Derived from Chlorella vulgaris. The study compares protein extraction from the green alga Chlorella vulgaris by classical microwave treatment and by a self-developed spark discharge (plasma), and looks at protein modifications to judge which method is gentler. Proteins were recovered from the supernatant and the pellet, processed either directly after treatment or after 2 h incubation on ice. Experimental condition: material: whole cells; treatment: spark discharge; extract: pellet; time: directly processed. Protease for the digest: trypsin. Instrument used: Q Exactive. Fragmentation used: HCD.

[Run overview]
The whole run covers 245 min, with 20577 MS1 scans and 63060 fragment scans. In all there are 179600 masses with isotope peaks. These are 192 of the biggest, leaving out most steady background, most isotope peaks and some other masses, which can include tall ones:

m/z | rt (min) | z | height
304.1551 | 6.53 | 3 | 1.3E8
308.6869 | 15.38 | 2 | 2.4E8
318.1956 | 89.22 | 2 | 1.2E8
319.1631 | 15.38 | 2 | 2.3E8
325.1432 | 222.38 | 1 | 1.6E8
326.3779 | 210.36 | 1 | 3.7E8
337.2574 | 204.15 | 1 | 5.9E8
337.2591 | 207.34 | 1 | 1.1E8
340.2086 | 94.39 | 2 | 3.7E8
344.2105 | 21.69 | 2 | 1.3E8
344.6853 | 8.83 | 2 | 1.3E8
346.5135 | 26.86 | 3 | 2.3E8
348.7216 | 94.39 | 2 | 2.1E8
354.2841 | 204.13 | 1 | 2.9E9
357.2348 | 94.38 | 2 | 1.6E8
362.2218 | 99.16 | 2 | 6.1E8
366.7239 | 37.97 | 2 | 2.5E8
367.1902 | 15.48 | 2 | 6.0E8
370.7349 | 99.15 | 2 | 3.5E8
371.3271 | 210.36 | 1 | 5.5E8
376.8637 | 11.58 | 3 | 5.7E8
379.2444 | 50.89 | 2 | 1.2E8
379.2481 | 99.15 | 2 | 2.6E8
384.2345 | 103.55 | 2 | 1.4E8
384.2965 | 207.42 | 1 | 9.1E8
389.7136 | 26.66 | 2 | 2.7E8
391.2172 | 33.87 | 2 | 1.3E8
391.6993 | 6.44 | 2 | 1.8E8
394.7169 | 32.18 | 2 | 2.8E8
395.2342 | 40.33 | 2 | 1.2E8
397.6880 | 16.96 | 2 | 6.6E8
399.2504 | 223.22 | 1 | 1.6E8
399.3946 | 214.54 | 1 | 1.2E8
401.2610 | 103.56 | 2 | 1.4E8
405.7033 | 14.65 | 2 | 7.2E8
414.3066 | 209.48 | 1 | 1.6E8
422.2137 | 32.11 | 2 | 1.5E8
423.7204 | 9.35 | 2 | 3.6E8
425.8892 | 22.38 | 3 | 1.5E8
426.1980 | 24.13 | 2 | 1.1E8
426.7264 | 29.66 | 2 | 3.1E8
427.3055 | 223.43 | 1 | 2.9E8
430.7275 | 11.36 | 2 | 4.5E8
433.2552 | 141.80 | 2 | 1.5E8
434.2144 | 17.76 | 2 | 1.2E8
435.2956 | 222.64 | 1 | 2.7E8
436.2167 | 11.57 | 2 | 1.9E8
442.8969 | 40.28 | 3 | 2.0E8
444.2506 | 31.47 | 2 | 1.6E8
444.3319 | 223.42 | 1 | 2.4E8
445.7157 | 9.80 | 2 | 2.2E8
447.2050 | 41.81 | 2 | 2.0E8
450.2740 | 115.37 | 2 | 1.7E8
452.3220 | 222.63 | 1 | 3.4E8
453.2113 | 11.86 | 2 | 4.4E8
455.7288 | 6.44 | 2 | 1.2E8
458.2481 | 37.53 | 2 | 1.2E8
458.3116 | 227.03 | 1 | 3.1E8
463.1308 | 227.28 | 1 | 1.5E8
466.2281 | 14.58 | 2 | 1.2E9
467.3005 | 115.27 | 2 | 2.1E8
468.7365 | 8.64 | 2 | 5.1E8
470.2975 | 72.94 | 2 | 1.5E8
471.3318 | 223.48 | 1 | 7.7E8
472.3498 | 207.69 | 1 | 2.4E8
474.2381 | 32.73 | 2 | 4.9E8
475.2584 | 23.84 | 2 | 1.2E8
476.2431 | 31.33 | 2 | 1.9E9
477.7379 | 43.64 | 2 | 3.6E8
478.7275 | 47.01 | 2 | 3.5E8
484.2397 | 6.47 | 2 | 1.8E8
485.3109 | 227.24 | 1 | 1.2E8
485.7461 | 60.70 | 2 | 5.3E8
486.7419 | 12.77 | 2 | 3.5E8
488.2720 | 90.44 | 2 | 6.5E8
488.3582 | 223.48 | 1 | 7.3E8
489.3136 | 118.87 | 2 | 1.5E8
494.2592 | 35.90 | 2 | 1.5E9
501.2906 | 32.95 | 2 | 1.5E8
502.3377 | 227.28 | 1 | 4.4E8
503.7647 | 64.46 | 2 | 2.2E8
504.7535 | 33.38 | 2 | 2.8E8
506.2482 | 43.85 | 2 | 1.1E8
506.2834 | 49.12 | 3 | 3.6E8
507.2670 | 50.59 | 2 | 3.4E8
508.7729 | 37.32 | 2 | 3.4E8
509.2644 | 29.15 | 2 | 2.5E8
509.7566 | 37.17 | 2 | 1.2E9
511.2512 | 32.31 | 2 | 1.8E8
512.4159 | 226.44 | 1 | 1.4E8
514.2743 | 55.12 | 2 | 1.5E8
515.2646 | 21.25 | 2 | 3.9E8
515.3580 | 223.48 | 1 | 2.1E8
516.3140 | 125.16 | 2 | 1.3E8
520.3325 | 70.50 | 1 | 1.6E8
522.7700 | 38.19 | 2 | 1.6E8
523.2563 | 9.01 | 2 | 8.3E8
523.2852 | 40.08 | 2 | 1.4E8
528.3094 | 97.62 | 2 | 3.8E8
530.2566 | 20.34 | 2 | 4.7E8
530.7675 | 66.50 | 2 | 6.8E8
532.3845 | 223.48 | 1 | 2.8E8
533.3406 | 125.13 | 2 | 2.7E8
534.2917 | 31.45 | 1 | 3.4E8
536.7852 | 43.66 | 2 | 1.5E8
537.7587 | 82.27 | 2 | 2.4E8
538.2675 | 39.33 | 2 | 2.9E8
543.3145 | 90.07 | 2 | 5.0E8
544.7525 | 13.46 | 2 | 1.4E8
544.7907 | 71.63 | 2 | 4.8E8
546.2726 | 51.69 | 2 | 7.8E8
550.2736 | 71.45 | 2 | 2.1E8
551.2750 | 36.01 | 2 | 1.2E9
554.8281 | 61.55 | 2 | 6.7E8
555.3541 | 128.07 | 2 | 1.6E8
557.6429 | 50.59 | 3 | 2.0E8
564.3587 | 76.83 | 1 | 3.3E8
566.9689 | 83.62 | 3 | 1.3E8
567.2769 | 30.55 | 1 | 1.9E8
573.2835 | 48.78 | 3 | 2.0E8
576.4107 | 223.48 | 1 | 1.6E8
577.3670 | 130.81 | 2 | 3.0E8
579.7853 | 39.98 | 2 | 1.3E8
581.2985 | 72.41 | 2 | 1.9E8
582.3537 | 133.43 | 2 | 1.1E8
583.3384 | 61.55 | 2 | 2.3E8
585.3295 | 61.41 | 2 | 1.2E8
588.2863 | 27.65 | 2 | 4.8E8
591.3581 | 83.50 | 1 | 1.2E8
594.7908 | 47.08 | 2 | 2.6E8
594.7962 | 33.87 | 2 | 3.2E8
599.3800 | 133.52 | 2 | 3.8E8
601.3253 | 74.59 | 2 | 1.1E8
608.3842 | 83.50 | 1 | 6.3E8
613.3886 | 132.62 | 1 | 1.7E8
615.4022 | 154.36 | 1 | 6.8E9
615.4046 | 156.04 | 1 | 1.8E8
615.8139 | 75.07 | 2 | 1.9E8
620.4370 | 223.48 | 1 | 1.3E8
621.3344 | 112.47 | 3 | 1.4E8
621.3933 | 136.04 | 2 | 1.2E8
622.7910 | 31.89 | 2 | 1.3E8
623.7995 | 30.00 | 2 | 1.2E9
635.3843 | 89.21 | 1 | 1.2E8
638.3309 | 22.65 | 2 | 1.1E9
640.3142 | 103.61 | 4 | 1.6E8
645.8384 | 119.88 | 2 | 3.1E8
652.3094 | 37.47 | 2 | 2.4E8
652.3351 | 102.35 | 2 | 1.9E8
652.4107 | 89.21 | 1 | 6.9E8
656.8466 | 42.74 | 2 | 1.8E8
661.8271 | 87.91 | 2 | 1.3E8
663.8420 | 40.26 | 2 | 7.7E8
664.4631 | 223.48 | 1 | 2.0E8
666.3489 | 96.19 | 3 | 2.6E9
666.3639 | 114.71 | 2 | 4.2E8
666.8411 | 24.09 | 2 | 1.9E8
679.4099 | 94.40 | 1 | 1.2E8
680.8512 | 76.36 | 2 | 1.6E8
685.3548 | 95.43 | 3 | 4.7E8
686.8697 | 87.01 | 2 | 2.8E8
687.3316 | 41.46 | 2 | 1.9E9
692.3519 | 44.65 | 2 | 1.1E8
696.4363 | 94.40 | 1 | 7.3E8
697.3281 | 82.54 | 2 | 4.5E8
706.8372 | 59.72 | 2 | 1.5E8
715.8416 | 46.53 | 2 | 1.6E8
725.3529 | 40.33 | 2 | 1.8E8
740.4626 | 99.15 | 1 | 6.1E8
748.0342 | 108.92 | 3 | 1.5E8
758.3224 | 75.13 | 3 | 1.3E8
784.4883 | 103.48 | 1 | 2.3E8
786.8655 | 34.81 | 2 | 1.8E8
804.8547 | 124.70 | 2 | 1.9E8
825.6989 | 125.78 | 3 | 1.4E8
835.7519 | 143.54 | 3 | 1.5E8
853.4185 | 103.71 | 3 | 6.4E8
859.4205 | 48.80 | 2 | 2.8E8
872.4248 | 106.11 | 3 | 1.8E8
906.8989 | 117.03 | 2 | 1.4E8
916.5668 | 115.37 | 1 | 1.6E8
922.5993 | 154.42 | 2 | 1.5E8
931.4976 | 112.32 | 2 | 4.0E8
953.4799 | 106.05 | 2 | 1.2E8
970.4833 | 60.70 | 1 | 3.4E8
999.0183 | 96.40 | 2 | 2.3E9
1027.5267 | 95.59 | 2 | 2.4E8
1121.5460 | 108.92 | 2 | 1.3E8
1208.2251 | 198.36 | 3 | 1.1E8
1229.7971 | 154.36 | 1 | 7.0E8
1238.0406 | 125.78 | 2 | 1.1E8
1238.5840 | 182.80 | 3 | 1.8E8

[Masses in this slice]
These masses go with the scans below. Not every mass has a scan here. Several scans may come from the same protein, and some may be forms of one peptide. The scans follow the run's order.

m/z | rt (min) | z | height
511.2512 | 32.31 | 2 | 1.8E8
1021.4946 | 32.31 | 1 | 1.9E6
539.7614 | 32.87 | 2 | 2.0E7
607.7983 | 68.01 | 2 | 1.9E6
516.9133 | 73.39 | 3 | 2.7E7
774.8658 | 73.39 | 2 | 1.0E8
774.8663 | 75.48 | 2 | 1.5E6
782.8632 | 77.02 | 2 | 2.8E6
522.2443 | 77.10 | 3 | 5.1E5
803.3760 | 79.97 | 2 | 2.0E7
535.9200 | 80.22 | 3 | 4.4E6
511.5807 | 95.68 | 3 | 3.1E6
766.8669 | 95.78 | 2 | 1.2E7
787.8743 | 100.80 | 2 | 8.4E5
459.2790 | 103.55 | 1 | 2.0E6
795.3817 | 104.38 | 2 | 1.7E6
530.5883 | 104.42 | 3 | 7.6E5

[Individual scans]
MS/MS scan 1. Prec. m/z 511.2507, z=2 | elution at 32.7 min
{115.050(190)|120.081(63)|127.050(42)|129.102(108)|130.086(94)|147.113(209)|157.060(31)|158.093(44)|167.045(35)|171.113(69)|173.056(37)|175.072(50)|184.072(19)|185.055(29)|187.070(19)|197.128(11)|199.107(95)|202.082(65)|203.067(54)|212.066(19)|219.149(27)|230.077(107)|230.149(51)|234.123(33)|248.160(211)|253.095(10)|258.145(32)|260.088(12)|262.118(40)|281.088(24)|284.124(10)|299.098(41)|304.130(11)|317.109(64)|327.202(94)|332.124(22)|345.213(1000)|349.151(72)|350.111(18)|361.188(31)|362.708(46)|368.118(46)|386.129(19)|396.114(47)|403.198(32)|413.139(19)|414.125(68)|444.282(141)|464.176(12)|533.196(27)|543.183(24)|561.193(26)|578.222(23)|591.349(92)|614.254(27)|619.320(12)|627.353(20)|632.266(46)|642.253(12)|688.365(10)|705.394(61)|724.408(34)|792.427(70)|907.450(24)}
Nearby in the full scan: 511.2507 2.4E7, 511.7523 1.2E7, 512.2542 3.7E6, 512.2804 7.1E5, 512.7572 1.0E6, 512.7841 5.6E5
Peptide call: GGDSNFVPTK (0.99)
Protein: 33kDa oxygen evolving protein of photosystem II (D9Q98_002581, A0A9D4TTL9)
Marked peaks: 115.050: b2 | 120.081: Imm-F | 129.102: y1-H2O | 130.086: y1-NH3 | 147.113: y1 | 171.113: int PT-CO | 173.056: int GD | 175.072: int DS-CO | 185.055: int DS-H2O | 197.128: int VP | 199.107: int PT | 202.082: a3 | 203.067: int DS | 212.066: b3-H2O | 230.077: b3 | 230.149: y2-H2O | 234.123: int NF-CO | 248.160: y2 | 260.088: int GDS | 262.118: int NF | 299.098: b4-H2O | 317.109: b4 | 327.202: y3-H2O | 345.213: y3 | 349.151: int SNF | 361.188: int NFV | 413.139: b5-H2O | 414.125: b5-NH3 | 444.282: y4 | 464.176: int DSNF | 561.193: b6-NH3 | 578.222: b6 | 591.349: y5 | 688.365: y6-NH3 | 705.394: y6 | 792.427: y7 | 907.450: y8

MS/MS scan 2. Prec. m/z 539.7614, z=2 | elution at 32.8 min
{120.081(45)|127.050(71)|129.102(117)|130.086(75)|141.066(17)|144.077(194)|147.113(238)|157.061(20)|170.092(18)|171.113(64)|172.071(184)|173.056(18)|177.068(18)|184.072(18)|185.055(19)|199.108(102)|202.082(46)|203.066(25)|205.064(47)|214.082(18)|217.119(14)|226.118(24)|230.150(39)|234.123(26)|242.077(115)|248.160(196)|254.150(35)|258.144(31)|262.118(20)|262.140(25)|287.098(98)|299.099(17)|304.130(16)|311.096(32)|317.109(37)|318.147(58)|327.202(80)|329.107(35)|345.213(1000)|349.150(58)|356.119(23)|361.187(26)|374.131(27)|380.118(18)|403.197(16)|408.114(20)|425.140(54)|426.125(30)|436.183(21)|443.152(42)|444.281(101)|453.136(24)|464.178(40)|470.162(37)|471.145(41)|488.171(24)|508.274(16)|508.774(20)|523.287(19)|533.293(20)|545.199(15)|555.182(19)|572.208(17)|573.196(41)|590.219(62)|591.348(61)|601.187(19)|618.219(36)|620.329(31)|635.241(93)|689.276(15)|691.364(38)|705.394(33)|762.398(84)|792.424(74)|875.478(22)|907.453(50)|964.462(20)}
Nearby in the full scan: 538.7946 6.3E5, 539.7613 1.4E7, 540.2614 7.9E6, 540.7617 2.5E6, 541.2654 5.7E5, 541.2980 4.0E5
Compared with scan 1, the neutral mass is about 57.02 Da heavier. The peaks in common include scan 1's y1, y2, y3, y4, y5, y6, y7 and y8. Moved by the same mass: that scan's b2 to 172.071, b3 to 287.098, b4 to 374.131, b6 to 635.241.
Peptide call: [Carbamidomethyl]-GGDSNFVPTK (0.70)
Protein: 33kDa oxygen evolving protein of photosystem II (D9Q98_002581, A0A9D4TTL9), if the peptide is right
Marked peaks: 120.081: Imm-F | 129.102: y1-H2O | 130.086: y1-NH3 | 144.077: a2 | 147.113: y1 | 171.113: int PT-CO | 172.071: b2 | 173.056: int GD | 184.072: int SN-H2O | 185.055: int DS-H2O | 199.108: int PT | 202.082: int SN | 203.066: int DS | 230.150: y2-H2O | 234.123: int NF-CO | 248.160: y2 | 262.118: int NF | 287.098: b3 | 299.099: int DSN-H2O | 317.109: int DSN | 327.202: y3-H2O | 345.213: y3 | 349.150: int SNF | 356.119: b4-H2O | 361.187: int NFV | 374.131: b4 | 444.281: y4 | 464.178: int DSNF | 470.162: b5-H2O | 471.145: b5-NH3 | 488.171: b5 | 591.348: y5 | 618.219: b6-NH3 | 635.241: b6 | 705.394: y6 | 792.424: y7 | 907.453: y8

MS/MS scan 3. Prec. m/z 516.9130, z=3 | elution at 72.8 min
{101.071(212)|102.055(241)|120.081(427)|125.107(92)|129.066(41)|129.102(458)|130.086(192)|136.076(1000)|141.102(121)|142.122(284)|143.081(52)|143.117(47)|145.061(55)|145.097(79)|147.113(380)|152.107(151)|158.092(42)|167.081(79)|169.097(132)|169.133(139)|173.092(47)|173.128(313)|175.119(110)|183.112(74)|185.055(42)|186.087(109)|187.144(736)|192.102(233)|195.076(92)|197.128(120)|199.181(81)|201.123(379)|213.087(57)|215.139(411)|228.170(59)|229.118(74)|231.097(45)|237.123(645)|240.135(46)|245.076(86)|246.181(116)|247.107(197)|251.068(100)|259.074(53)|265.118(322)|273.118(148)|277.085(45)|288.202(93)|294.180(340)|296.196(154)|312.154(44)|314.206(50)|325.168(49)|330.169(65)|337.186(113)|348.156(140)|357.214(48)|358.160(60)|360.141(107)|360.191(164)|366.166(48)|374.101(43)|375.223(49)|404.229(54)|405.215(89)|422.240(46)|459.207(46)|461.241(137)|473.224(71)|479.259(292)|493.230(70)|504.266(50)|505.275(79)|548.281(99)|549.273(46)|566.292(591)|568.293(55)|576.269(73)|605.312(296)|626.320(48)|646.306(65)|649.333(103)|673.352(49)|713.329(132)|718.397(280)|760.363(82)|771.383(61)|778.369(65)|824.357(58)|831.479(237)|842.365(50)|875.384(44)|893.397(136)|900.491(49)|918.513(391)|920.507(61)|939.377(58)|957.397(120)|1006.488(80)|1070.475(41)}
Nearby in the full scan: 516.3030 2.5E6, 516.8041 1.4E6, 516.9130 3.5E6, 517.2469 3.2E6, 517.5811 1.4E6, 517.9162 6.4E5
Peptide call: LTYTLDEM[Oxidation]SGQFK (0.99)
Protein: 33kDa oxygen evolving protein of photosystem II (D9Q98_002581, A0A9D4TTL9)
Marked peaks: 101.071: Imm-Q | 102.055: Imm-E | 120.081: Imm-F | 129.102: y1-H2O | 130.086: y1-NH3 | 136.076: Imm-Y | 147.113: y1 | 187.144: a2 | 197.128: b2-H2O | 215.139: b2 | 240.135: y4^2 | 273.118: int SGQ | 294.180: y2 | 348.156: int TYT-H2O | 358.160: int LDE | 360.191: b3-H2O | 366.166: int TYT | 404.229: y3-H2O | 405.215: y3-NH3 | 422.240: y3 | 459.207: int TLDE | 461.241: b4-H2O | 493.230: int YTLD | 548.281: y5-H2O | 566.292: y5 | 649.333: y6-CH4SO | 713.329: y6 | 778.369: y7-CH4SO | 824.357: y7-H2O | 842.365: y7 | 893.397: y8-CH4SO | 939.377: y8-H2O | 957.397: y8 | 1006.488: y9-CH4SO | 1070.475: b9
Probably co-isolated: ISLLTEEVK, 2+, precursor 516.30. Ions: 201.123: b2 | 246.181: y2 | 314.206: b3 | 375.223: y3 | 504.266: y4 | 605.312: y5 | 718.397: y6 | 831.479: y7 | 918.513: y8

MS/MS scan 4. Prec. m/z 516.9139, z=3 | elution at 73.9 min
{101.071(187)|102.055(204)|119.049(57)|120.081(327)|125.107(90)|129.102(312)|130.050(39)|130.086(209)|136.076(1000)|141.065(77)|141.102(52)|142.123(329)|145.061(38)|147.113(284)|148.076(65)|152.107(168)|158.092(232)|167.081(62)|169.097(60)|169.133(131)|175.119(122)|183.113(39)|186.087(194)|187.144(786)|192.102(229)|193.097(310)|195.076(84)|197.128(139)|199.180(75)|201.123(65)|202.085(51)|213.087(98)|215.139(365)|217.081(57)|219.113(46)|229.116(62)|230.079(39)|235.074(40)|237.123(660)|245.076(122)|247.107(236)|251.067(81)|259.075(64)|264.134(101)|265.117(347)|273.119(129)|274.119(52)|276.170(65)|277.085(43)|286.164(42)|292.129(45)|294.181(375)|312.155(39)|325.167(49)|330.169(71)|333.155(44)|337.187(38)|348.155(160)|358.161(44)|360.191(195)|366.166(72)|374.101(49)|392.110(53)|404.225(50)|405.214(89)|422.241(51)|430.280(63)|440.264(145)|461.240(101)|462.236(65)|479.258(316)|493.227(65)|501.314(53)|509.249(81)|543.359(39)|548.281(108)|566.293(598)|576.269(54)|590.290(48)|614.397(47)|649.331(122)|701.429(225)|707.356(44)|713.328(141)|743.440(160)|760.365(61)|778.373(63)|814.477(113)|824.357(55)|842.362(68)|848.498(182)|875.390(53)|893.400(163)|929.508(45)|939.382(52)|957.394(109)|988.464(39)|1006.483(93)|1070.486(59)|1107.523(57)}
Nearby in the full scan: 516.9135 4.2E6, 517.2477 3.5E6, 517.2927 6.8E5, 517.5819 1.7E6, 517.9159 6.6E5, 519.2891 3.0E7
Same precursor as scan 3. The peaks in common include scan 3's b9, y1, y2, y3, y5, y6, y7 and y8.
Peptide call: LTYTLDEM[Oxidation]SGQFK (0.99)
Protein: 33kDa oxygen evolving protein of photosystem II (D9Q98_002581, A0A9D4TTL9)
Marked peaks: 101.071: Imm-Q | 102.055: Imm-E | 120.081: Imm-F | 129.102: y1-H2O | 130.086: y1-NH3 | 136.076: Imm-Y | 145.061: int SG | 147.113: y1 | 158.092: int GQ-CO | 186.087: int GQ | 187.144: a2 | 197.128: b2-H2O | 201.123: int LD-CO | 215.139: b2 | 217.081: int DE-CO | 229.116: int LD | 235.074: int M[Oxidation]S | 237.123: int TY-CO | 245.076: int DE | 247.107: int TY-H2O | 259.075: int EM[Oxidation]-H2O | 265.117: int TY | 273.119: int SGQ | 276.170: y2-H2O | 277.085: int EM[Oxidation] | 294.181: y2 | 333.155: int GQF | 348.155: int TYT-H2O | 358.161: int LDE | 360.191: b3-H2O | 366.166: int TYT | 374.101: int DEM[Oxidation]-H2O | 392.110: int DEM[Oxidation] | 405.214: y3-NH3 | 422.241: y3 | 461.240: b4-H2O | 462.236: y4-NH3 | 479.258: b4 | 493.227: int YTLD | 548.281: y5-H2O | 566.293: y5 | 649.331: y6-CH4SO | 707.356: b6 | 713.328: y6 | 778.373: y7-CH4SO | 824.357: y7-H2O | 842.362: y7 | 893.400: y8-CH4SO | 939.382: y8-H2O | 957.394: y8 | 1006.483: y9-CH4SO | 1070.486: b9

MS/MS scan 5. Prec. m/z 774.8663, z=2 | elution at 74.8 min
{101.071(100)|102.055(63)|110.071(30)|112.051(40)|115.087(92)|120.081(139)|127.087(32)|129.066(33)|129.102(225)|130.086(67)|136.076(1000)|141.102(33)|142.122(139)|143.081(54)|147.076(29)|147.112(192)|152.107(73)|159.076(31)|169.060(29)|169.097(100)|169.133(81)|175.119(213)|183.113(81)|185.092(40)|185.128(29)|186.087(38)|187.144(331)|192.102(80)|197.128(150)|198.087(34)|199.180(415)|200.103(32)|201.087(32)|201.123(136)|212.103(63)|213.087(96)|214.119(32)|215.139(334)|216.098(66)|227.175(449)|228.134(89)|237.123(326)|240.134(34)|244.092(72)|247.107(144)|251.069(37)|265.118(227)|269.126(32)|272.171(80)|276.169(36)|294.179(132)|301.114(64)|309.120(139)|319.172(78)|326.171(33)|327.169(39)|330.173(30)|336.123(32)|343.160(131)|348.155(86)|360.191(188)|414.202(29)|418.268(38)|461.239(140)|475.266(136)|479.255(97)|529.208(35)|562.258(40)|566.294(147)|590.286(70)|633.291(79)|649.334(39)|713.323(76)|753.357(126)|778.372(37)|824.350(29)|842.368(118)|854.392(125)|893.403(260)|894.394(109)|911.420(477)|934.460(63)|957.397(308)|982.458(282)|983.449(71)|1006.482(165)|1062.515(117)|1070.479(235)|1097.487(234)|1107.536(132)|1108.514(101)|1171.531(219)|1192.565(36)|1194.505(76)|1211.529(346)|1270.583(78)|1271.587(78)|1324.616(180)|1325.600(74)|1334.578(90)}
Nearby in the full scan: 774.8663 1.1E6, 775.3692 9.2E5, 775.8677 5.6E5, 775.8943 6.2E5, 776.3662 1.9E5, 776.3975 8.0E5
Same neutral mass as scan 3, in a different charge state, but 2 min later. The peaks in common include scan 3's b2, b9, y1, y2, y5, y6, y7 and y8.
Peptide call: LTYTLDEM[Oxidation]SGQFK (0.99)
Protein: 33kDa oxygen evolving protein of photosystem II (D9Q98_002581, A0A9D4TTL9)
Marked peaks: 101.071: Imm-Q | 102.055: Imm-E | 120.081: Imm-F | 129.102: y1-H2O | 130.086: y1-NH3 | 136.076: Imm-Y | 147.112: y1 | 187.144: a2 | 197.128: b2-H2O | 215.139: b2 | 276.169: y2-H2O | 294.179: y2 | 360.191: b3-H2O | 461.239: b4-H2O | 479.255: b4 | 566.294: y5 | 649.334: y6-CH4SO | 713.323: y6 | 778.372: y7-CH4SO | 824.350: y7-H2O | 842.368: y7 | 893.403: y8-CH4SO | 957.397: y8 | 983.449: b8 | 1006.482: y9-CH4SO | 1070.479: b9 | 1107.536: y10-CH4SO | 1171.531: y10 | 1334.578: y11

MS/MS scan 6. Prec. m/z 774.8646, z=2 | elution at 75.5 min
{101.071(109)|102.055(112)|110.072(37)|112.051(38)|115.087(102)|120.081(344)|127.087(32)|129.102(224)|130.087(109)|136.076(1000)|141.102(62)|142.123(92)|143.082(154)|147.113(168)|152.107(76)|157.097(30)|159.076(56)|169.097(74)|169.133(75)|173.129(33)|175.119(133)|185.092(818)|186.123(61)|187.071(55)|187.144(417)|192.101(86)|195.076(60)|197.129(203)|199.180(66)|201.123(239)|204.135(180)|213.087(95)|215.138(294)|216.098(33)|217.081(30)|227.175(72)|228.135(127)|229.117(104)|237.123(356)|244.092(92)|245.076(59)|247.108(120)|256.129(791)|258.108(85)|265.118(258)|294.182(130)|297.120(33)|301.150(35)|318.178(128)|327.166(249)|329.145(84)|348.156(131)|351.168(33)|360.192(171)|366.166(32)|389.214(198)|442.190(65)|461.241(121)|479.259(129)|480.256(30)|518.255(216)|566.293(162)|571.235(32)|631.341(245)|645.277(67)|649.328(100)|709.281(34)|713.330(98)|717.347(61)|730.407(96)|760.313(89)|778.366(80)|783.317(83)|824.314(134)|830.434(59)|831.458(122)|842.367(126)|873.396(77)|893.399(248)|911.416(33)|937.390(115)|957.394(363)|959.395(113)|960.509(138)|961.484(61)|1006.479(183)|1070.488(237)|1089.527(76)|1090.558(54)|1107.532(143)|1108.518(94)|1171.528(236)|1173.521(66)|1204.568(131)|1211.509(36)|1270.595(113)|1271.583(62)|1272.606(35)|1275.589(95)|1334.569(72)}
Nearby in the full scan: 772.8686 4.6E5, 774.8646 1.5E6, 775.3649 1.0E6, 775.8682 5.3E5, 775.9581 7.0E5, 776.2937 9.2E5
Same neutral mass as scan 3, in a different charge state, but 3 min later. The peaks in common include that scan's b2, b9, y1, y2, y5, y6, y7 and y8.
Peptide call: LTYTLDEM[Oxidation]SGQFK (0.99)
Protein: 33kDa oxygen evolving protein of photosystem II (D9Q98_002581, A0A9D4TTL9)
Marked peaks: 101.071: Imm-Q | 102.055: Imm-E | 120.081: Imm-F | 129.102: y1-H2O | 130.087: y1-NH3 | 136.076: Imm-Y | 147.113: y1 | 187.144: a2 | 197.129: b2-H2O | 215.138: b2 | 294.182: y2 | 348.156: y6-H2O^2 | 360.192: b3-H2O | 366.166: int TYT | 461.241: b4-H2O | 479.259: b4 | 566.293: y5 | 649.328: y6-CH4SO | 713.330: y6 | 842.367: y7 | 893.399: y8-CH4SO | 957.394: y8 | 1006.479: y9-CH4SO | 1070.488: b9 | 1107.532: y10-CH4SO | 1171.528: y10 | 1270.595: y11-CH4SO | 1334.569: y11

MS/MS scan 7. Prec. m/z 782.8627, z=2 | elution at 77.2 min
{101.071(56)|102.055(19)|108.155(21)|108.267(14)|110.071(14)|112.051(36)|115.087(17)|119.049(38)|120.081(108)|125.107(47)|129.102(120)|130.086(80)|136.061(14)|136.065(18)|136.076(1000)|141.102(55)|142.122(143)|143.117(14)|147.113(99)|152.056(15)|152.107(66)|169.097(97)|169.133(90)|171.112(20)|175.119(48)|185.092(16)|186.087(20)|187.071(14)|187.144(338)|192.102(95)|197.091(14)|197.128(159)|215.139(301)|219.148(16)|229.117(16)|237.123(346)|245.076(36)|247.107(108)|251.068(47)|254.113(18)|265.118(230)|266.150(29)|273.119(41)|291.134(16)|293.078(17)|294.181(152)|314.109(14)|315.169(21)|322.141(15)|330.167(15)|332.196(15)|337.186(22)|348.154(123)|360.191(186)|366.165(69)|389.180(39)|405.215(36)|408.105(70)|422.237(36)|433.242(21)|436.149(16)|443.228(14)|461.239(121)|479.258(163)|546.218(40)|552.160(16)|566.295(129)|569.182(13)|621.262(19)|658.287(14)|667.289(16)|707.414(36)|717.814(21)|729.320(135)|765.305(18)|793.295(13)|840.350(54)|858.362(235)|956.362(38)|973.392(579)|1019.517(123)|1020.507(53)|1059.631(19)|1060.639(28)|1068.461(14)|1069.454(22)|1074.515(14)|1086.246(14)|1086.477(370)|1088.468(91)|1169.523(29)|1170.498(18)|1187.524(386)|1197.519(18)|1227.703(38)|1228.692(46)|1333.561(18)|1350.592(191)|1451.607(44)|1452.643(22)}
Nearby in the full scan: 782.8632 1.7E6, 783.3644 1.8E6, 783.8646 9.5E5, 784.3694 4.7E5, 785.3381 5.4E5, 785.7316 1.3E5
Relative to scan 4, the neutral mass is about 15.99 Da heavier. The peaks in common include scan 4's b2, b4, y1, y2, y3 and y5. Shifted by that mass: that scan's b9 to 1086.477, y6 to 729.320, y7 to 858.362, y8 to 973.392.
Peptide call: LTYTLDEM[Dioxidation]SGQFK (0.90)
Protein: 33kDa oxygen evolving protein of photosystem II (D9Q98_002581, A0A9D4TTL9)
Marked peaks: 101.071: Imm-Q | 102.055: Imm-E | 120.081: Imm-F | 129.102: y1-H2O | 130.086: y1-NH3 | 136.076: Imm-Y | 147.113: y1 | 186.087: int GQ | 187.144: a2 | 197.128: b2-H2O | 215.139: b2 | 229.117: int LD | 237.123: int TY-CO | 245.076: int DE | 247.107: int TY-H2O | 251.068: int M[Dioxidation]S | 265.118: int TY | 273.119: int SGQ | 293.078: int EM[Dioxidation] | 294.181: y2 | 330.167: int TLD | 348.154: int TYT-H2O | 360.191: b3-H2O | 366.165: int TYT | 405.215: y3-NH3 | 408.105: int DEM[Dioxidation] | 422.237: y3 | 436.149: int M[Dioxidation]SGQ | 461.239: b4-H2O | 479.258: b4 | 566.295: y5 | 667.289: y11-NH3^2 | 717.814: y12-NH3^2 | 729.320: y6 | 840.350: y7-H2O | 858.362: y7 | 956.362: y8-NH3 | 973.392: y8 | 1068.461: b9-H2O | 1069.454: y9-NH3 | 1086.477: b9 | 1169.523: y10-H2O | 1170.498: y10-NH3 | 1187.524: y10 | 1333.561: y11-NH3 | 1350.592: y11 | 1451.607: y12

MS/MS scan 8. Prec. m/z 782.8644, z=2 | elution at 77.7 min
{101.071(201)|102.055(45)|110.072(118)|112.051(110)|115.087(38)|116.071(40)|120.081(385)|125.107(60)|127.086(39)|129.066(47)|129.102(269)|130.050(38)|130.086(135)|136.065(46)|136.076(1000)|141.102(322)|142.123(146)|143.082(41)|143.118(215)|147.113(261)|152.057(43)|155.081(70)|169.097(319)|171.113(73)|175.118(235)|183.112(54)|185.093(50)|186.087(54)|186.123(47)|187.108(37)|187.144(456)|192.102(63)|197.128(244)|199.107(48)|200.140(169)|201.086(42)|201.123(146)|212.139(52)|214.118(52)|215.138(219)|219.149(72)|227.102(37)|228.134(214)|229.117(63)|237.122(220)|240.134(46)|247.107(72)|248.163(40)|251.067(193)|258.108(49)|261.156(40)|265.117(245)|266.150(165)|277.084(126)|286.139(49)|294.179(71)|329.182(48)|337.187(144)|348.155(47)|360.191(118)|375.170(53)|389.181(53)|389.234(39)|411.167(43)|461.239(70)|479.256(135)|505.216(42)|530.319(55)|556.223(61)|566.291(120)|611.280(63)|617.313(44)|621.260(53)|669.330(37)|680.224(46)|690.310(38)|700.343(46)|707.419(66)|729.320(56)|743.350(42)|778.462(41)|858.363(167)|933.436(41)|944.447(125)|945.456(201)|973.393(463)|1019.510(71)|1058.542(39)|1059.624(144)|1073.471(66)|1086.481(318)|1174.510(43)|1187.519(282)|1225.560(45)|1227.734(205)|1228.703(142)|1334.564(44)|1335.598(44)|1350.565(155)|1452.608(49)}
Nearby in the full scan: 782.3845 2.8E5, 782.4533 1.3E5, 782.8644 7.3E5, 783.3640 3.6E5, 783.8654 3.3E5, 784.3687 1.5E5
The same precursor as scan 7. Recurring here: scan 7's b2, y1, y2, y5, y6, y7, y8 and y10.
Peptide call: LTYTLDEM[Dioxidation]SGQFK (0.90)
Protein: 33kDa oxygen evolving protein of photosystem II (D9Q98_002581, A0A9D4TTL9)
Marked peaks: 101.071: Imm-Q | 102.055: Imm-E | 120.081: Imm-F | 129.102: y1-H2O | 130.086: y1-NH3 | 136.076: Imm-Y | 147.113: y1 | 187.144: a2 | 197.128: b2-H2O | 215.138: b2 | 294.179: y2 | 360.191: b3-H2O | 461.239: b4-H2O | 566.291: y5 | 729.320: y6 | 858.363: y7 | 973.393: y8 | 1187.519: y10

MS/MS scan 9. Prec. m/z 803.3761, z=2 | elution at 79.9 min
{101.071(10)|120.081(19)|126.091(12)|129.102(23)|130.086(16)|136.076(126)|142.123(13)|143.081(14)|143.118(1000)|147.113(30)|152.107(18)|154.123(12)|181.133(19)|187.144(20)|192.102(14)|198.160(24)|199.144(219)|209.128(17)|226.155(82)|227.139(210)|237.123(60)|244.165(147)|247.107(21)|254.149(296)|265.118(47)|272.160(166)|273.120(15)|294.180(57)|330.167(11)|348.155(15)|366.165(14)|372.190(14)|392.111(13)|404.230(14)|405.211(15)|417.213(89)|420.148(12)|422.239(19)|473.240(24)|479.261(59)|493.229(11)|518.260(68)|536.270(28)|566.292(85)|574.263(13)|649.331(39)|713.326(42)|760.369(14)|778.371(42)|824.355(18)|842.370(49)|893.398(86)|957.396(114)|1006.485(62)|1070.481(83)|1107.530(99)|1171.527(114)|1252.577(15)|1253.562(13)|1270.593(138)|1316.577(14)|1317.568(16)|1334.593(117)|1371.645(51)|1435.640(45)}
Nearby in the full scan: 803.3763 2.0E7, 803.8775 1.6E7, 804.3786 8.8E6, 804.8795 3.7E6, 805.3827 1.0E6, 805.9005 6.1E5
Compared with scan 4, this peptide measures about 57.02 Da heavier. Shared peaks include scan 4's y1, y2, y3, y5, y6, y7 and y8. Shifted by that mass: scan 4's b2 to 272.160, b4 to 536.270.
Peptide call: [Carbamidomethyl]-LTYTLDEM[Oxidation]SGQFK (0.85)
Protein: 33kDa oxygen evolving protein of photosystem II (D9Q98_002581, A0A9D4TTL9)
Marked peaks: 101.071: Imm-Q | 120.081: Imm-F | 129.102: y1-H2O | 130.086: y1-NH3 | 136.076: Imm-Y | 143.118: a1 | 147.113: y1 | 237.123: int TY-CO | 244.165: a2 | 247.107: int TY-H2O | 254.149: b2-H2O | 265.118: int TY | 272.160: b2 | 273.120: int SGQ | 294.180: y2 | 330.167: int TLD | 348.155: int TYT-H2O | 366.165: int TYT | 392.111: int DEM[Oxidation] | 404.230: y3-H2O | 405.211: y3-NH3 | 417.213: b3-H2O | 422.239: y3 | 479.261: y4 | 493.229: int YTLD | 518.260: b4-H2O | 536.270: b4 | 566.292: y5 | 649.331: y6-CH4SO | 713.326: y6 | 778.371: y7-CH4SO | 824.355: y7-H2O | 842.370: y7 | 893.398: y8-CH4SO | 957.396: y8 | 1006.485: y9-CH4SO | 1070.481: y9 | 1107.530: y10-CH4SO | 1171.527: y10 | 1270.593: y11-CH4SO | 1316.577: y11-H2O | 1317.568: y11-NH3 | 1334.593: y11 | 1371.645: y12-CH4SO | 1435.640: y12

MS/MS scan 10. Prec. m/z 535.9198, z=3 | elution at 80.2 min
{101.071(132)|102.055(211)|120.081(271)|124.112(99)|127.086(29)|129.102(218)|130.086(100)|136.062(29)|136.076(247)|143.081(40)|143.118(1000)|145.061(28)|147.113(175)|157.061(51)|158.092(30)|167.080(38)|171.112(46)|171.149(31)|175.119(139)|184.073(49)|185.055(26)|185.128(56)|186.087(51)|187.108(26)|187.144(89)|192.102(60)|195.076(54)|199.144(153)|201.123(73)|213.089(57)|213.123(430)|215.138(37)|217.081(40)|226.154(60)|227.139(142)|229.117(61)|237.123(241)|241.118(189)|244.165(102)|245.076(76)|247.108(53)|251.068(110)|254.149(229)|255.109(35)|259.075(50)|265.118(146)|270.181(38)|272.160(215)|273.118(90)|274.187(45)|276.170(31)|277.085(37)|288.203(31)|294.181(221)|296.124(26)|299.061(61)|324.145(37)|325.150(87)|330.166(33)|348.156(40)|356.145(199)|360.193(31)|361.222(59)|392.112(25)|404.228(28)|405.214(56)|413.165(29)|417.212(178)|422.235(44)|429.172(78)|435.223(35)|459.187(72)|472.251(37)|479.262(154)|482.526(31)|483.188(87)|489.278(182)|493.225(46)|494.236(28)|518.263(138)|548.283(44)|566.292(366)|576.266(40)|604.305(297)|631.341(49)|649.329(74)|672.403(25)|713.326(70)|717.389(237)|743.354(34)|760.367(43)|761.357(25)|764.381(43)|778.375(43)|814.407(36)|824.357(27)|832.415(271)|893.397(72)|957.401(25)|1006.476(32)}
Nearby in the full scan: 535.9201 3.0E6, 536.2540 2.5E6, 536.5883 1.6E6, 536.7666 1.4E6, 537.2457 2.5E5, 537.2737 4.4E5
The same neutral mass as scan 9, in a different charge state and at about the same time. The peaks in common include that scan's b2, y1, y2, y3, y4, y5, y6 and y8.
Peptide call: [Carbamidomethyl]-LTYTLDEM[Oxidation]SGQFK (0.90)
Protein: 33kDa oxygen evolving protein of photosystem II (D9Q98_002581, A0A9D4TTL9)
Marked peaks: 101.071: Imm-Q | 102.055: Imm-E | 120.081: Imm-F | 129.102: y1-H2O | 130.086: y1-NH3 | 136.076: Imm-Y | 143.118: a1 | 147.113: y1 | 171.112: b1 | 244.165: a2 | 254.149: b2-H2O | 255.109: int SGQ-H2O | 272.160: b2 | 273.118: int SGQ | 276.170: y2-H2O | 294.181: y2 | 330.166: int TLD | 392.112: int DEM[Oxidation] | 404.228: y3-H2O | 405.214: y3-NH3 | 417.212: b3-H2O | 422.235: y3 | 435.223: b3 | 479.262: y4 | 493.225: int YTLD | 518.263: b4-H2O | 548.283: y5-H2O | 566.292: y5 | 631.341: b5-H2O | 649.329: y6-CH4SO | 713.326: y6 | 764.381: b6 | 778.375: y7-CH4SO | 824.357: y7-H2O | 893.397: y8-CH4SO | 957.401: y8 | 1006.476: y9-CH4SO

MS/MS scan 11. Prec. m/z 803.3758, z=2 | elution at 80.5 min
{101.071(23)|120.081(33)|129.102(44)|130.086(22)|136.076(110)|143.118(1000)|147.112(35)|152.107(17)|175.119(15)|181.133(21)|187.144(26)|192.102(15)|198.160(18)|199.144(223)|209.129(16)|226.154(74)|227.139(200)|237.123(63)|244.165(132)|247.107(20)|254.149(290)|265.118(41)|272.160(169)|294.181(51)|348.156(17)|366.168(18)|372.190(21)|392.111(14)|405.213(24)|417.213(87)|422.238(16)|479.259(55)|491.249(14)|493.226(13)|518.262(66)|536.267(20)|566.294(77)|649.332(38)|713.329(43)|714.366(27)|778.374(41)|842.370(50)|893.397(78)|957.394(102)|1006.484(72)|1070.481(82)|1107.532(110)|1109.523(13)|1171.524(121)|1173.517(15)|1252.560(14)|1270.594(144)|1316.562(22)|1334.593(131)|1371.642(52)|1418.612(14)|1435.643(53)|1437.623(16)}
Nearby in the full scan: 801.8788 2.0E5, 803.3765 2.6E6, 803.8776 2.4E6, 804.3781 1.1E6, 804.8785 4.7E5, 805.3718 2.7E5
Same neutral mass as scan 10, at another charge and at about the same time. Shared peaks include scan 10's b2, y1, y2, y3, y4, y5, y6 and y8.
Peptide call: [Carbamidomethyl]-LTYTLDEM[Oxidation]SGQFK (0.80)
Protein: 33kDa oxygen evolving protein of photosystem II (D9Q98_002581, A0A9D4TTL9), if the peptide is right
Marked peaks: 101.071: Imm-Q | 120.081: Imm-F | 129.102: y1-H2O | 130.086: y1-NH3 | 136.076: Imm-Y | 143.118: a1 | 147.112: y1 | 237.123: int TY-CO | 244.165: a2 | 247.107: int TY-H2O | 254.149: b2-H2O | 265.118: int TY | 272.160: b2 | 294.181: y2 | 348.156: int TYT-H2O | 366.168: int TYT | 392.111: int DEM[Oxidation] | 405.213: y3-NH3 | 417.213: b3-H2O | 422.238: y3 | 479.259: y4 | 493.226: int YTLD | 518.262: b4-H2O | 536.267: b4 | 566.294: y5 | 649.332: y6-CH4SO | 713.329: y6 | 778.374: y7-CH4SO | 842.370: y7 | 893.397: y8-CH4SO | 957.394: y8 | 1006.484: y9-CH4SO | 1070.481: y9 | 1107.532: y10-CH4SO | 1171.524: y10 | 1270.594: y11-CH4SO | 1316.562: y11-H2O | 1334.593: y11 | 1371.642: y12-CH4SO | 1418.612: y12-NH3 | 1435.643: y12

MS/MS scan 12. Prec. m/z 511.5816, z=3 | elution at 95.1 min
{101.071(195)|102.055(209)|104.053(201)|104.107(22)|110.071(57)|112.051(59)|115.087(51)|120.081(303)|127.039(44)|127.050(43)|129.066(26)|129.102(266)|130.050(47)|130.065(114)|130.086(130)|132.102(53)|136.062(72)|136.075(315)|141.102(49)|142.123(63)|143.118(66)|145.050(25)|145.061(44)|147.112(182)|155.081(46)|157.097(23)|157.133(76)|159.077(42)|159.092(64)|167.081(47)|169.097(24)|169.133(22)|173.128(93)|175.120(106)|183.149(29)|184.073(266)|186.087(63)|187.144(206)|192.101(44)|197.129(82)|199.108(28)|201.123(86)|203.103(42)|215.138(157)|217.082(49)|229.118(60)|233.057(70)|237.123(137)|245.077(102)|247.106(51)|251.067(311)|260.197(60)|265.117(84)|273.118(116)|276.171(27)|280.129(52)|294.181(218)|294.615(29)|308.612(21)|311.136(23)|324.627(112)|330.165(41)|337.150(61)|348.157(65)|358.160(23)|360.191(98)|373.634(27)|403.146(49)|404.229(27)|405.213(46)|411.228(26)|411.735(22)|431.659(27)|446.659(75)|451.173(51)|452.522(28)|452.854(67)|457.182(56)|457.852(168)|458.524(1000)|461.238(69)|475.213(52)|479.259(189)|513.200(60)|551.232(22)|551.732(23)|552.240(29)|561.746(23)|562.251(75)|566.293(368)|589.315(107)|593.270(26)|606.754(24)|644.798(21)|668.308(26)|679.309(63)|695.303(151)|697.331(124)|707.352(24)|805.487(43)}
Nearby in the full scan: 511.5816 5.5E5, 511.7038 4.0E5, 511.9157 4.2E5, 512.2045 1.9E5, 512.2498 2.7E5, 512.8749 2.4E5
Against scan 6, this peptide measures about 15.99 Da lighter. The peaks in common include that scan's b2, y1, y2 and y5. Moved by the same mass: that scan's y6 to 697.331.
Peptide call: LTYTLDEMSGQFK (0.99)
Protein: 33kDa oxygen evolving protein of photosystem II (D9Q98_002581, A0A9D4TTL9)
Marked peaks: 101.071: Imm-Q | 102.055: Imm-E | 104.053: Imm-M | 120.081: Imm-F | 129.102: y1-H2O | 130.086: y1-NH3 | 136.075: Imm-Y | 147.112: y1 | 187.144: a2 | 197.129: b2-H2O | 215.138: b2 | 273.118: int SGQ | 276.171: y2-H2O | 294.181: y2 | 330.165: int TLD | 358.160: int LDE | 360.191: b3-H2O | 404.229: y3-H2O | 405.213: y3-NH3 | 461.238: b4-H2O | 566.293: y5 | 697.331: y6 | 707.352: b6

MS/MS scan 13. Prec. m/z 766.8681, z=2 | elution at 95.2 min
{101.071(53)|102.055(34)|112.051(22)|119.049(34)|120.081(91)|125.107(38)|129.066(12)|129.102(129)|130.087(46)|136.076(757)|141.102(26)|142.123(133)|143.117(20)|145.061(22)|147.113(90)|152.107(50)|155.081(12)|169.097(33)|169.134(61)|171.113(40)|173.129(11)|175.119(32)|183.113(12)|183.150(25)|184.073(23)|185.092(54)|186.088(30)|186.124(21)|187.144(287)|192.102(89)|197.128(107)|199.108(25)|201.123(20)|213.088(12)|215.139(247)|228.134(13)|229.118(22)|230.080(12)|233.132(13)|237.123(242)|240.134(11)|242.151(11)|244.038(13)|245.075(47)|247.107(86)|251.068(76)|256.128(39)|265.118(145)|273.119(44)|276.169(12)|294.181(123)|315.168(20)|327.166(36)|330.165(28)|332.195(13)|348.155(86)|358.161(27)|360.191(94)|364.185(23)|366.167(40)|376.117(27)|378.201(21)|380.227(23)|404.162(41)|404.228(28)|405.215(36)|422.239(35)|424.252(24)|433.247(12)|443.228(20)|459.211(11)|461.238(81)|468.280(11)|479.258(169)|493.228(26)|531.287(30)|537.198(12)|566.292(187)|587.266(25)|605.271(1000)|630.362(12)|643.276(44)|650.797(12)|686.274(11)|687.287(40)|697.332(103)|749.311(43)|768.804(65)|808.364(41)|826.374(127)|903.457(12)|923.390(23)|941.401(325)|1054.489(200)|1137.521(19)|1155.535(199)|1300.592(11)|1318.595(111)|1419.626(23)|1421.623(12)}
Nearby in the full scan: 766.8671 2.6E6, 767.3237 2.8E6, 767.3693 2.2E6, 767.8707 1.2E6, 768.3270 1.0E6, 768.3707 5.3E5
Same neutral mass as scan 12, in a different charge state and at about the same time. Shared peaks include that scan's b2, y1, y2, y5 and y6.
Peptide call: LTYTLDEMSGQFK (0.99)
Protein: 33kDa oxygen evolving protein of photosystem II (D9Q98_002581, A0A9D4TTL9)
Marked peaks: 101.071: Imm-Q | 102.055: Imm-E | 120.081: Imm-F | 129.102: y1-H2O | 130.087: y1-NH3 | 136.076: Imm-Y | 145.061: int SG | 147.113: y1 | 186.088: int GQ | 187.144: a2 | 197.128: b2-H2O | 201.123: int LD-CO | 215.139: b2 | 229.118: int LD | 237.123: int TY-CO | 245.075: int DE | 247.107: int TY-H2O | 265.118: int TY | 273.119: int SGQ | 276.169: y2-H2O | 294.181: y2 | 330.165: int TLD | 348.155: int TYT-H2O | 358.161: int LDE | 360.191: b3-H2O | 366.167: int TYT | 376.117: int DEM | 378.201: b3 | 404.162: int MSGQ | 404.228: y3-H2O | 405.215: y3-NH3 | 422.239: y3 | 459.211: int TLDE | 461.238: b4-H2O | 493.228: int YTLD | 566.292: y5 | 650.797: y11-H2O^2 | 697.332: y6 | 808.364: y7-H2O | 826.374: y7 | 923.390: y8-H2O | 941.401: y8 | 1137.521: y10-H2O | 1155.535: y10 | 1300.592: y11-H2O | 1318.595: y11

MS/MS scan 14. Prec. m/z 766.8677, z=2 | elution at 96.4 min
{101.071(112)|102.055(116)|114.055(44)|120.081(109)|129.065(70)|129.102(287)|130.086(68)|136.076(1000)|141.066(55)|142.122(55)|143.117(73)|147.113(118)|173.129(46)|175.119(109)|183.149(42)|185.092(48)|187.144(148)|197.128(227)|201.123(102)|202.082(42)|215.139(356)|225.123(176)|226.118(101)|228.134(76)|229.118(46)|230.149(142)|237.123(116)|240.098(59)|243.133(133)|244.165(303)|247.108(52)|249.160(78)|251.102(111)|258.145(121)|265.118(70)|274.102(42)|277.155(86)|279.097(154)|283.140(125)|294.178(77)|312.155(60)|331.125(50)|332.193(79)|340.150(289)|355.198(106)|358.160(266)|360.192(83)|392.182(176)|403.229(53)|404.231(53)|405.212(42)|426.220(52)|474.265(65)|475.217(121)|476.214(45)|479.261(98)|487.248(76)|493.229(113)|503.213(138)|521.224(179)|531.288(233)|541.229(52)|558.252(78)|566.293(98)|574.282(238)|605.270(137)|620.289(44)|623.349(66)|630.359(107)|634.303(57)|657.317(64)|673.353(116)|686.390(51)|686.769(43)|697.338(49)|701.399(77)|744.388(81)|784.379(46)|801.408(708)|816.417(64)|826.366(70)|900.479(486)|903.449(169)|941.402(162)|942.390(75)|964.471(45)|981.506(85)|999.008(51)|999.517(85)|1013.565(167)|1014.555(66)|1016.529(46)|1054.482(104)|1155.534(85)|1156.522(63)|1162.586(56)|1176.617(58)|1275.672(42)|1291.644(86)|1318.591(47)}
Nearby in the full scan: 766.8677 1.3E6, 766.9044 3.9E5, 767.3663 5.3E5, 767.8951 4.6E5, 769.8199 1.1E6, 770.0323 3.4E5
Same precursor as scan 13. The peaks in common include that scan's b2, y1, y2, y5, y6, y8, y10 and y11.
Peptide call: LTYTLDEMSGQFK (0.99)
Protein: 33kDa oxygen evolving protein of photosystem II (D9Q98_002581, A0A9D4TTL9)
Marked peaks: 101.071: Imm-Q | 102.055: Imm-E | 120.081: Imm-F | 129.102: y1-H2O | 130.086: y1-NH3 | 136.076: Imm-Y | 147.113: y1 | 187.144: a2 | 197.128: b2-H2O | 215.139: b2 | 277.155: y2-NH3 | 294.178: y2 | 360.192: b3-H2O | 404.231: y3-H2O | 405.212: y3-NH3 | 479.261: y4 | 493.229: int YTLD | 566.293: y5 | 697.338: y6 | 941.402: y8 | 1054.482: b9 | 1155.534: y10 | 1318.591: y11
Probably co-isolated: ELDYLVGAVSNEPK, 2+, precursor 767.39. Ions: 243.133: b2 | 244.165: y2 | 358.160: b3 | 487.248: y4 | 521.224: b4 | 574.282: y5 | 634.303: b5 | 673.353: y6 | 744.388: y7 | 801.408: y8 | 900.479: y9 | 1013.565: y10 | 1176.617: y11 | 1291.644: y12

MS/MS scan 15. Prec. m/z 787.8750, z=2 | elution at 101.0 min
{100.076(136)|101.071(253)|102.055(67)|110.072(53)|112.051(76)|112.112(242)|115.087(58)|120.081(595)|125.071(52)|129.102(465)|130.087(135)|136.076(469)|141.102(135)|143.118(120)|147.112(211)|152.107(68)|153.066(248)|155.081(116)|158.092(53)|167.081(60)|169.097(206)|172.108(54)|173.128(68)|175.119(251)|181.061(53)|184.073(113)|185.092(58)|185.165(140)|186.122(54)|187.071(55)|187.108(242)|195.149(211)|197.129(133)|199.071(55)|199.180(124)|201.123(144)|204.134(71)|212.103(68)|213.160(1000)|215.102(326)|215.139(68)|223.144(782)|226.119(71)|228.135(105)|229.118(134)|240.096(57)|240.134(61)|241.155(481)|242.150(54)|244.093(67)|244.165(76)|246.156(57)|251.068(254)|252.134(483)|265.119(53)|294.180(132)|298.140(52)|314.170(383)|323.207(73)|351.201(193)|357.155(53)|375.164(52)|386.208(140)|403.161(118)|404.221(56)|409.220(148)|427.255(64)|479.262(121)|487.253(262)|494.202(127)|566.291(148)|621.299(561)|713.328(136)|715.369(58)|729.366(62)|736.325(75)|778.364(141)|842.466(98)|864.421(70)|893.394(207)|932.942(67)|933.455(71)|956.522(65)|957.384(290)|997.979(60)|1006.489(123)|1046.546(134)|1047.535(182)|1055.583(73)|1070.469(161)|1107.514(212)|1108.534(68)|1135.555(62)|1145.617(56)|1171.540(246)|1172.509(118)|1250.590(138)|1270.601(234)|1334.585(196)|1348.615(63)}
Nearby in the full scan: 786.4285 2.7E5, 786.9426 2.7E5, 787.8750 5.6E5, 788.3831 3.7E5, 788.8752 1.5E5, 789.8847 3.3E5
Relative to scan 4, this peptide measures about 26.02 Da heavier. Recurring here: scan 4's y1, y2, y5, y6 and y8. Moved by the same mass: that scan's b2 to 241.155.
Peptide call: [Delta:H(2)C(2)]-LTYTLDEM[Oxidation]SGQFK (0.85)
Protein: 33kDa oxygen evolving protein of photosystem II (D9Q98_002581, A0A9D4TTL9)
Marked peaks: 101.071: Imm-Q | 102.055: Imm-E | 112.112: a1 | 120.081: Imm-F | 129.102: y1-H2O | 130.087: y1-NH3 | 136.076: Imm-Y | 147.112: y1 | 213.160: a2 | 223.144: b2-H2O | 241.155: b2 | 294.180: y2 | 386.208: b3-H2O | 404.221: b3 | 479.262: y4 | 487.253: b4-H2O | 566.291: y5 | 713.328: y6 | 715.369: b6-H2O | 893.394: y8-CH4SO | 957.384: y8 | 1070.469: y9 | 1171.540: y10 | 1334.585: y11

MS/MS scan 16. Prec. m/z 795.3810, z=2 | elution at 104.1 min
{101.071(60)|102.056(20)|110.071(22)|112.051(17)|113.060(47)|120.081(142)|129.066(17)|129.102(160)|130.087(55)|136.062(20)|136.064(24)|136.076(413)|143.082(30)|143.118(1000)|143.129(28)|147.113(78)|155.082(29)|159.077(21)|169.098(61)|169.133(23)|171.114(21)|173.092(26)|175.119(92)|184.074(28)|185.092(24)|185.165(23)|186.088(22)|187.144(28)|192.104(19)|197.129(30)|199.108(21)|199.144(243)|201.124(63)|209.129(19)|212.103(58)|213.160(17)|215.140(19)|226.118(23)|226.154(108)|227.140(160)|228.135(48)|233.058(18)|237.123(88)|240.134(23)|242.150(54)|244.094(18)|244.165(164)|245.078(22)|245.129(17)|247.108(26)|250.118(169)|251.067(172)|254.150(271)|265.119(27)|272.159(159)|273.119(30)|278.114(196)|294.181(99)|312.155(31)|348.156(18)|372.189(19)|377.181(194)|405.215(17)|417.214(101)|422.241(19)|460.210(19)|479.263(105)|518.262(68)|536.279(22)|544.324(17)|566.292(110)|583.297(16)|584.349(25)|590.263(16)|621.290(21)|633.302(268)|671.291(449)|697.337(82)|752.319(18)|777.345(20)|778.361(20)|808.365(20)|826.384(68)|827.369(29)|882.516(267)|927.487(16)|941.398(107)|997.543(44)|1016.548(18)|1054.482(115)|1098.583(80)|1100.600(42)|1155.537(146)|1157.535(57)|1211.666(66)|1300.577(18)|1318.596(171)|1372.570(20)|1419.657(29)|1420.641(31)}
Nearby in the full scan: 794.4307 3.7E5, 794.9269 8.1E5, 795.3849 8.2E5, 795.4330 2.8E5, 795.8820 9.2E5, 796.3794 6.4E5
Against scan 12, the neutral mass is about 57.02 Da heavier. Shared peaks include that scan's y1, y2, y5 and y6. Moved by the same mass: scan 12's b2 to 272.159.
Peptide call: [Carbamidomethyl]-LTYTLDEMSGQFK (0.85)
Protein: 33kDa oxygen evolving protein of photosystem II (D9Q98_002581, A0A9D4TTL9)
Marked peaks: 101.071: Imm-Q | 102.056: Imm-E | 120.081: Imm-F | 129.102: y1-H2O | 130.087: y1-NH3 | 136.076: Imm-Y | 143.118: a1 | 147.113: y1 | 171.114: b1 | 186.088: int GQ | 187.144: int TL-CO | 197.129: int TL-H2O | 215.140: int TL | 237.123: int TY-CO | 244.165: a2 | 245.078: int DE | 247.108: int TY-H2O | 254.150: b2-H2O | 265.119: int TY | 272.159: b2 | 273.119: int SGQ | 294.181: y2 | 405.215: y3-NH3 | 417.214: b3-H2O | 422.241: y3 | 479.263: y4 | 518.262: b4-H2O | 536.279: b4 | 566.292: y5 | 697.337: y6 | 808.365: y7-H2O | 826.384: y7 | 941.398: y8 | 1054.482: y9 | 1155.537: y10 | 1300.577: y11-H2O | 1318.596: y11 | 1419.657: y12

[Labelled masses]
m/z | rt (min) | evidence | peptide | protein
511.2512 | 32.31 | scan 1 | GGDSNFVPTK | 33kDa oxygen evolving protein of photosystem II (A0A9D4TTL9)
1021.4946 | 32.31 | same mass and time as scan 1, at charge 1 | GGDSNFVPTK | 33kDa oxygen evolving protein of photosystem II (A0A9D4TTL9)
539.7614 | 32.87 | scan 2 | [Carbamidomethyl]-GGDSNFVPTK (uncertain) | 33kDa oxygen evolving protein of photosystem II (A0A9D4TTL9), if the peptide is right
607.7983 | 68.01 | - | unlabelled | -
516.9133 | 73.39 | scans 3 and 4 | LTYTLDEM[Oxidation]SGQFK | 33kDa oxygen evolving protein of photosystem II (A0A9D4TTL9)
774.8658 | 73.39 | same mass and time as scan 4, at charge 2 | LTYTLDEM[Oxidation]SGQFK | 33kDa oxygen evolving protein of photosystem II (A0A9D4TTL9)
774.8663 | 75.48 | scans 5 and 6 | LTYTLDEM[Oxidation]SGQFK | 33kDa oxygen evolving protein of photosystem II (A0A9D4TTL9)
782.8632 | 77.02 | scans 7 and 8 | LTYTLDEM[Dioxidation]SGQFK | 33kDa oxygen evolving protein of photosystem II (A0A9D4TTL9)
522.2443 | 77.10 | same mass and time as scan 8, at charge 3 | LTYTLDEM[Dioxidation]SGQFK | 33kDa oxygen evolving protein of photosystem II (A0A9D4TTL9)
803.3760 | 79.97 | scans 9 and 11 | [Carbamidomethyl]-LTYTLDEM[Oxidation]SGQFK | 33kDa oxygen evolving protein of photosystem II (A0A9D4TTL9)
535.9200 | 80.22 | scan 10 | [Carbamidomethyl]-LTYTLDEM[Oxidation]SGQFK | 33kDa oxygen evolving protein of photosystem II (A0A9D4TTL9)
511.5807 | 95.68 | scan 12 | LTYTLDEMSGQFK | 33kDa oxygen evolving protein of photosystem II (A0A9D4TTL9)
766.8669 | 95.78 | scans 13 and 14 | LTYTLDEMSGQFK | 33kDa oxygen evolving protein of photosystem II (A0A9D4TTL9)
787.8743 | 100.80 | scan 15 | [Delta:H(2)C(2)]-LTYTLDEM[Oxidation]SGQFK | 33kDa oxygen evolving protein of photosystem II (A0A9D4TTL9)
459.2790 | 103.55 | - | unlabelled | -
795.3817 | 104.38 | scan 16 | [Carbamidomethyl]-LTYTLDEMSGQFK | 33kDa oxygen evolving protein of photosystem II (A0A9D4TTL9)
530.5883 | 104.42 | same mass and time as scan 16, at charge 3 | [Carbamidomethyl]-LTYTLDEMSGQFK | 33kDa oxygen evolving protein of photosystem II (A0A9D4TTL9)

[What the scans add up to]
- Scans 1, 3, 4, 5, 6, 7, 8, 9, 10, 12, 13, 14, 15 and 16: 2 peptides of 33kDa oxygen evolving protein of photosystem II (D9Q98_002581, A0A9D4TTL9). These scans cover residues 120-129 and 134-146 of its 297 residues. Scans 2 and 11 may belong here too.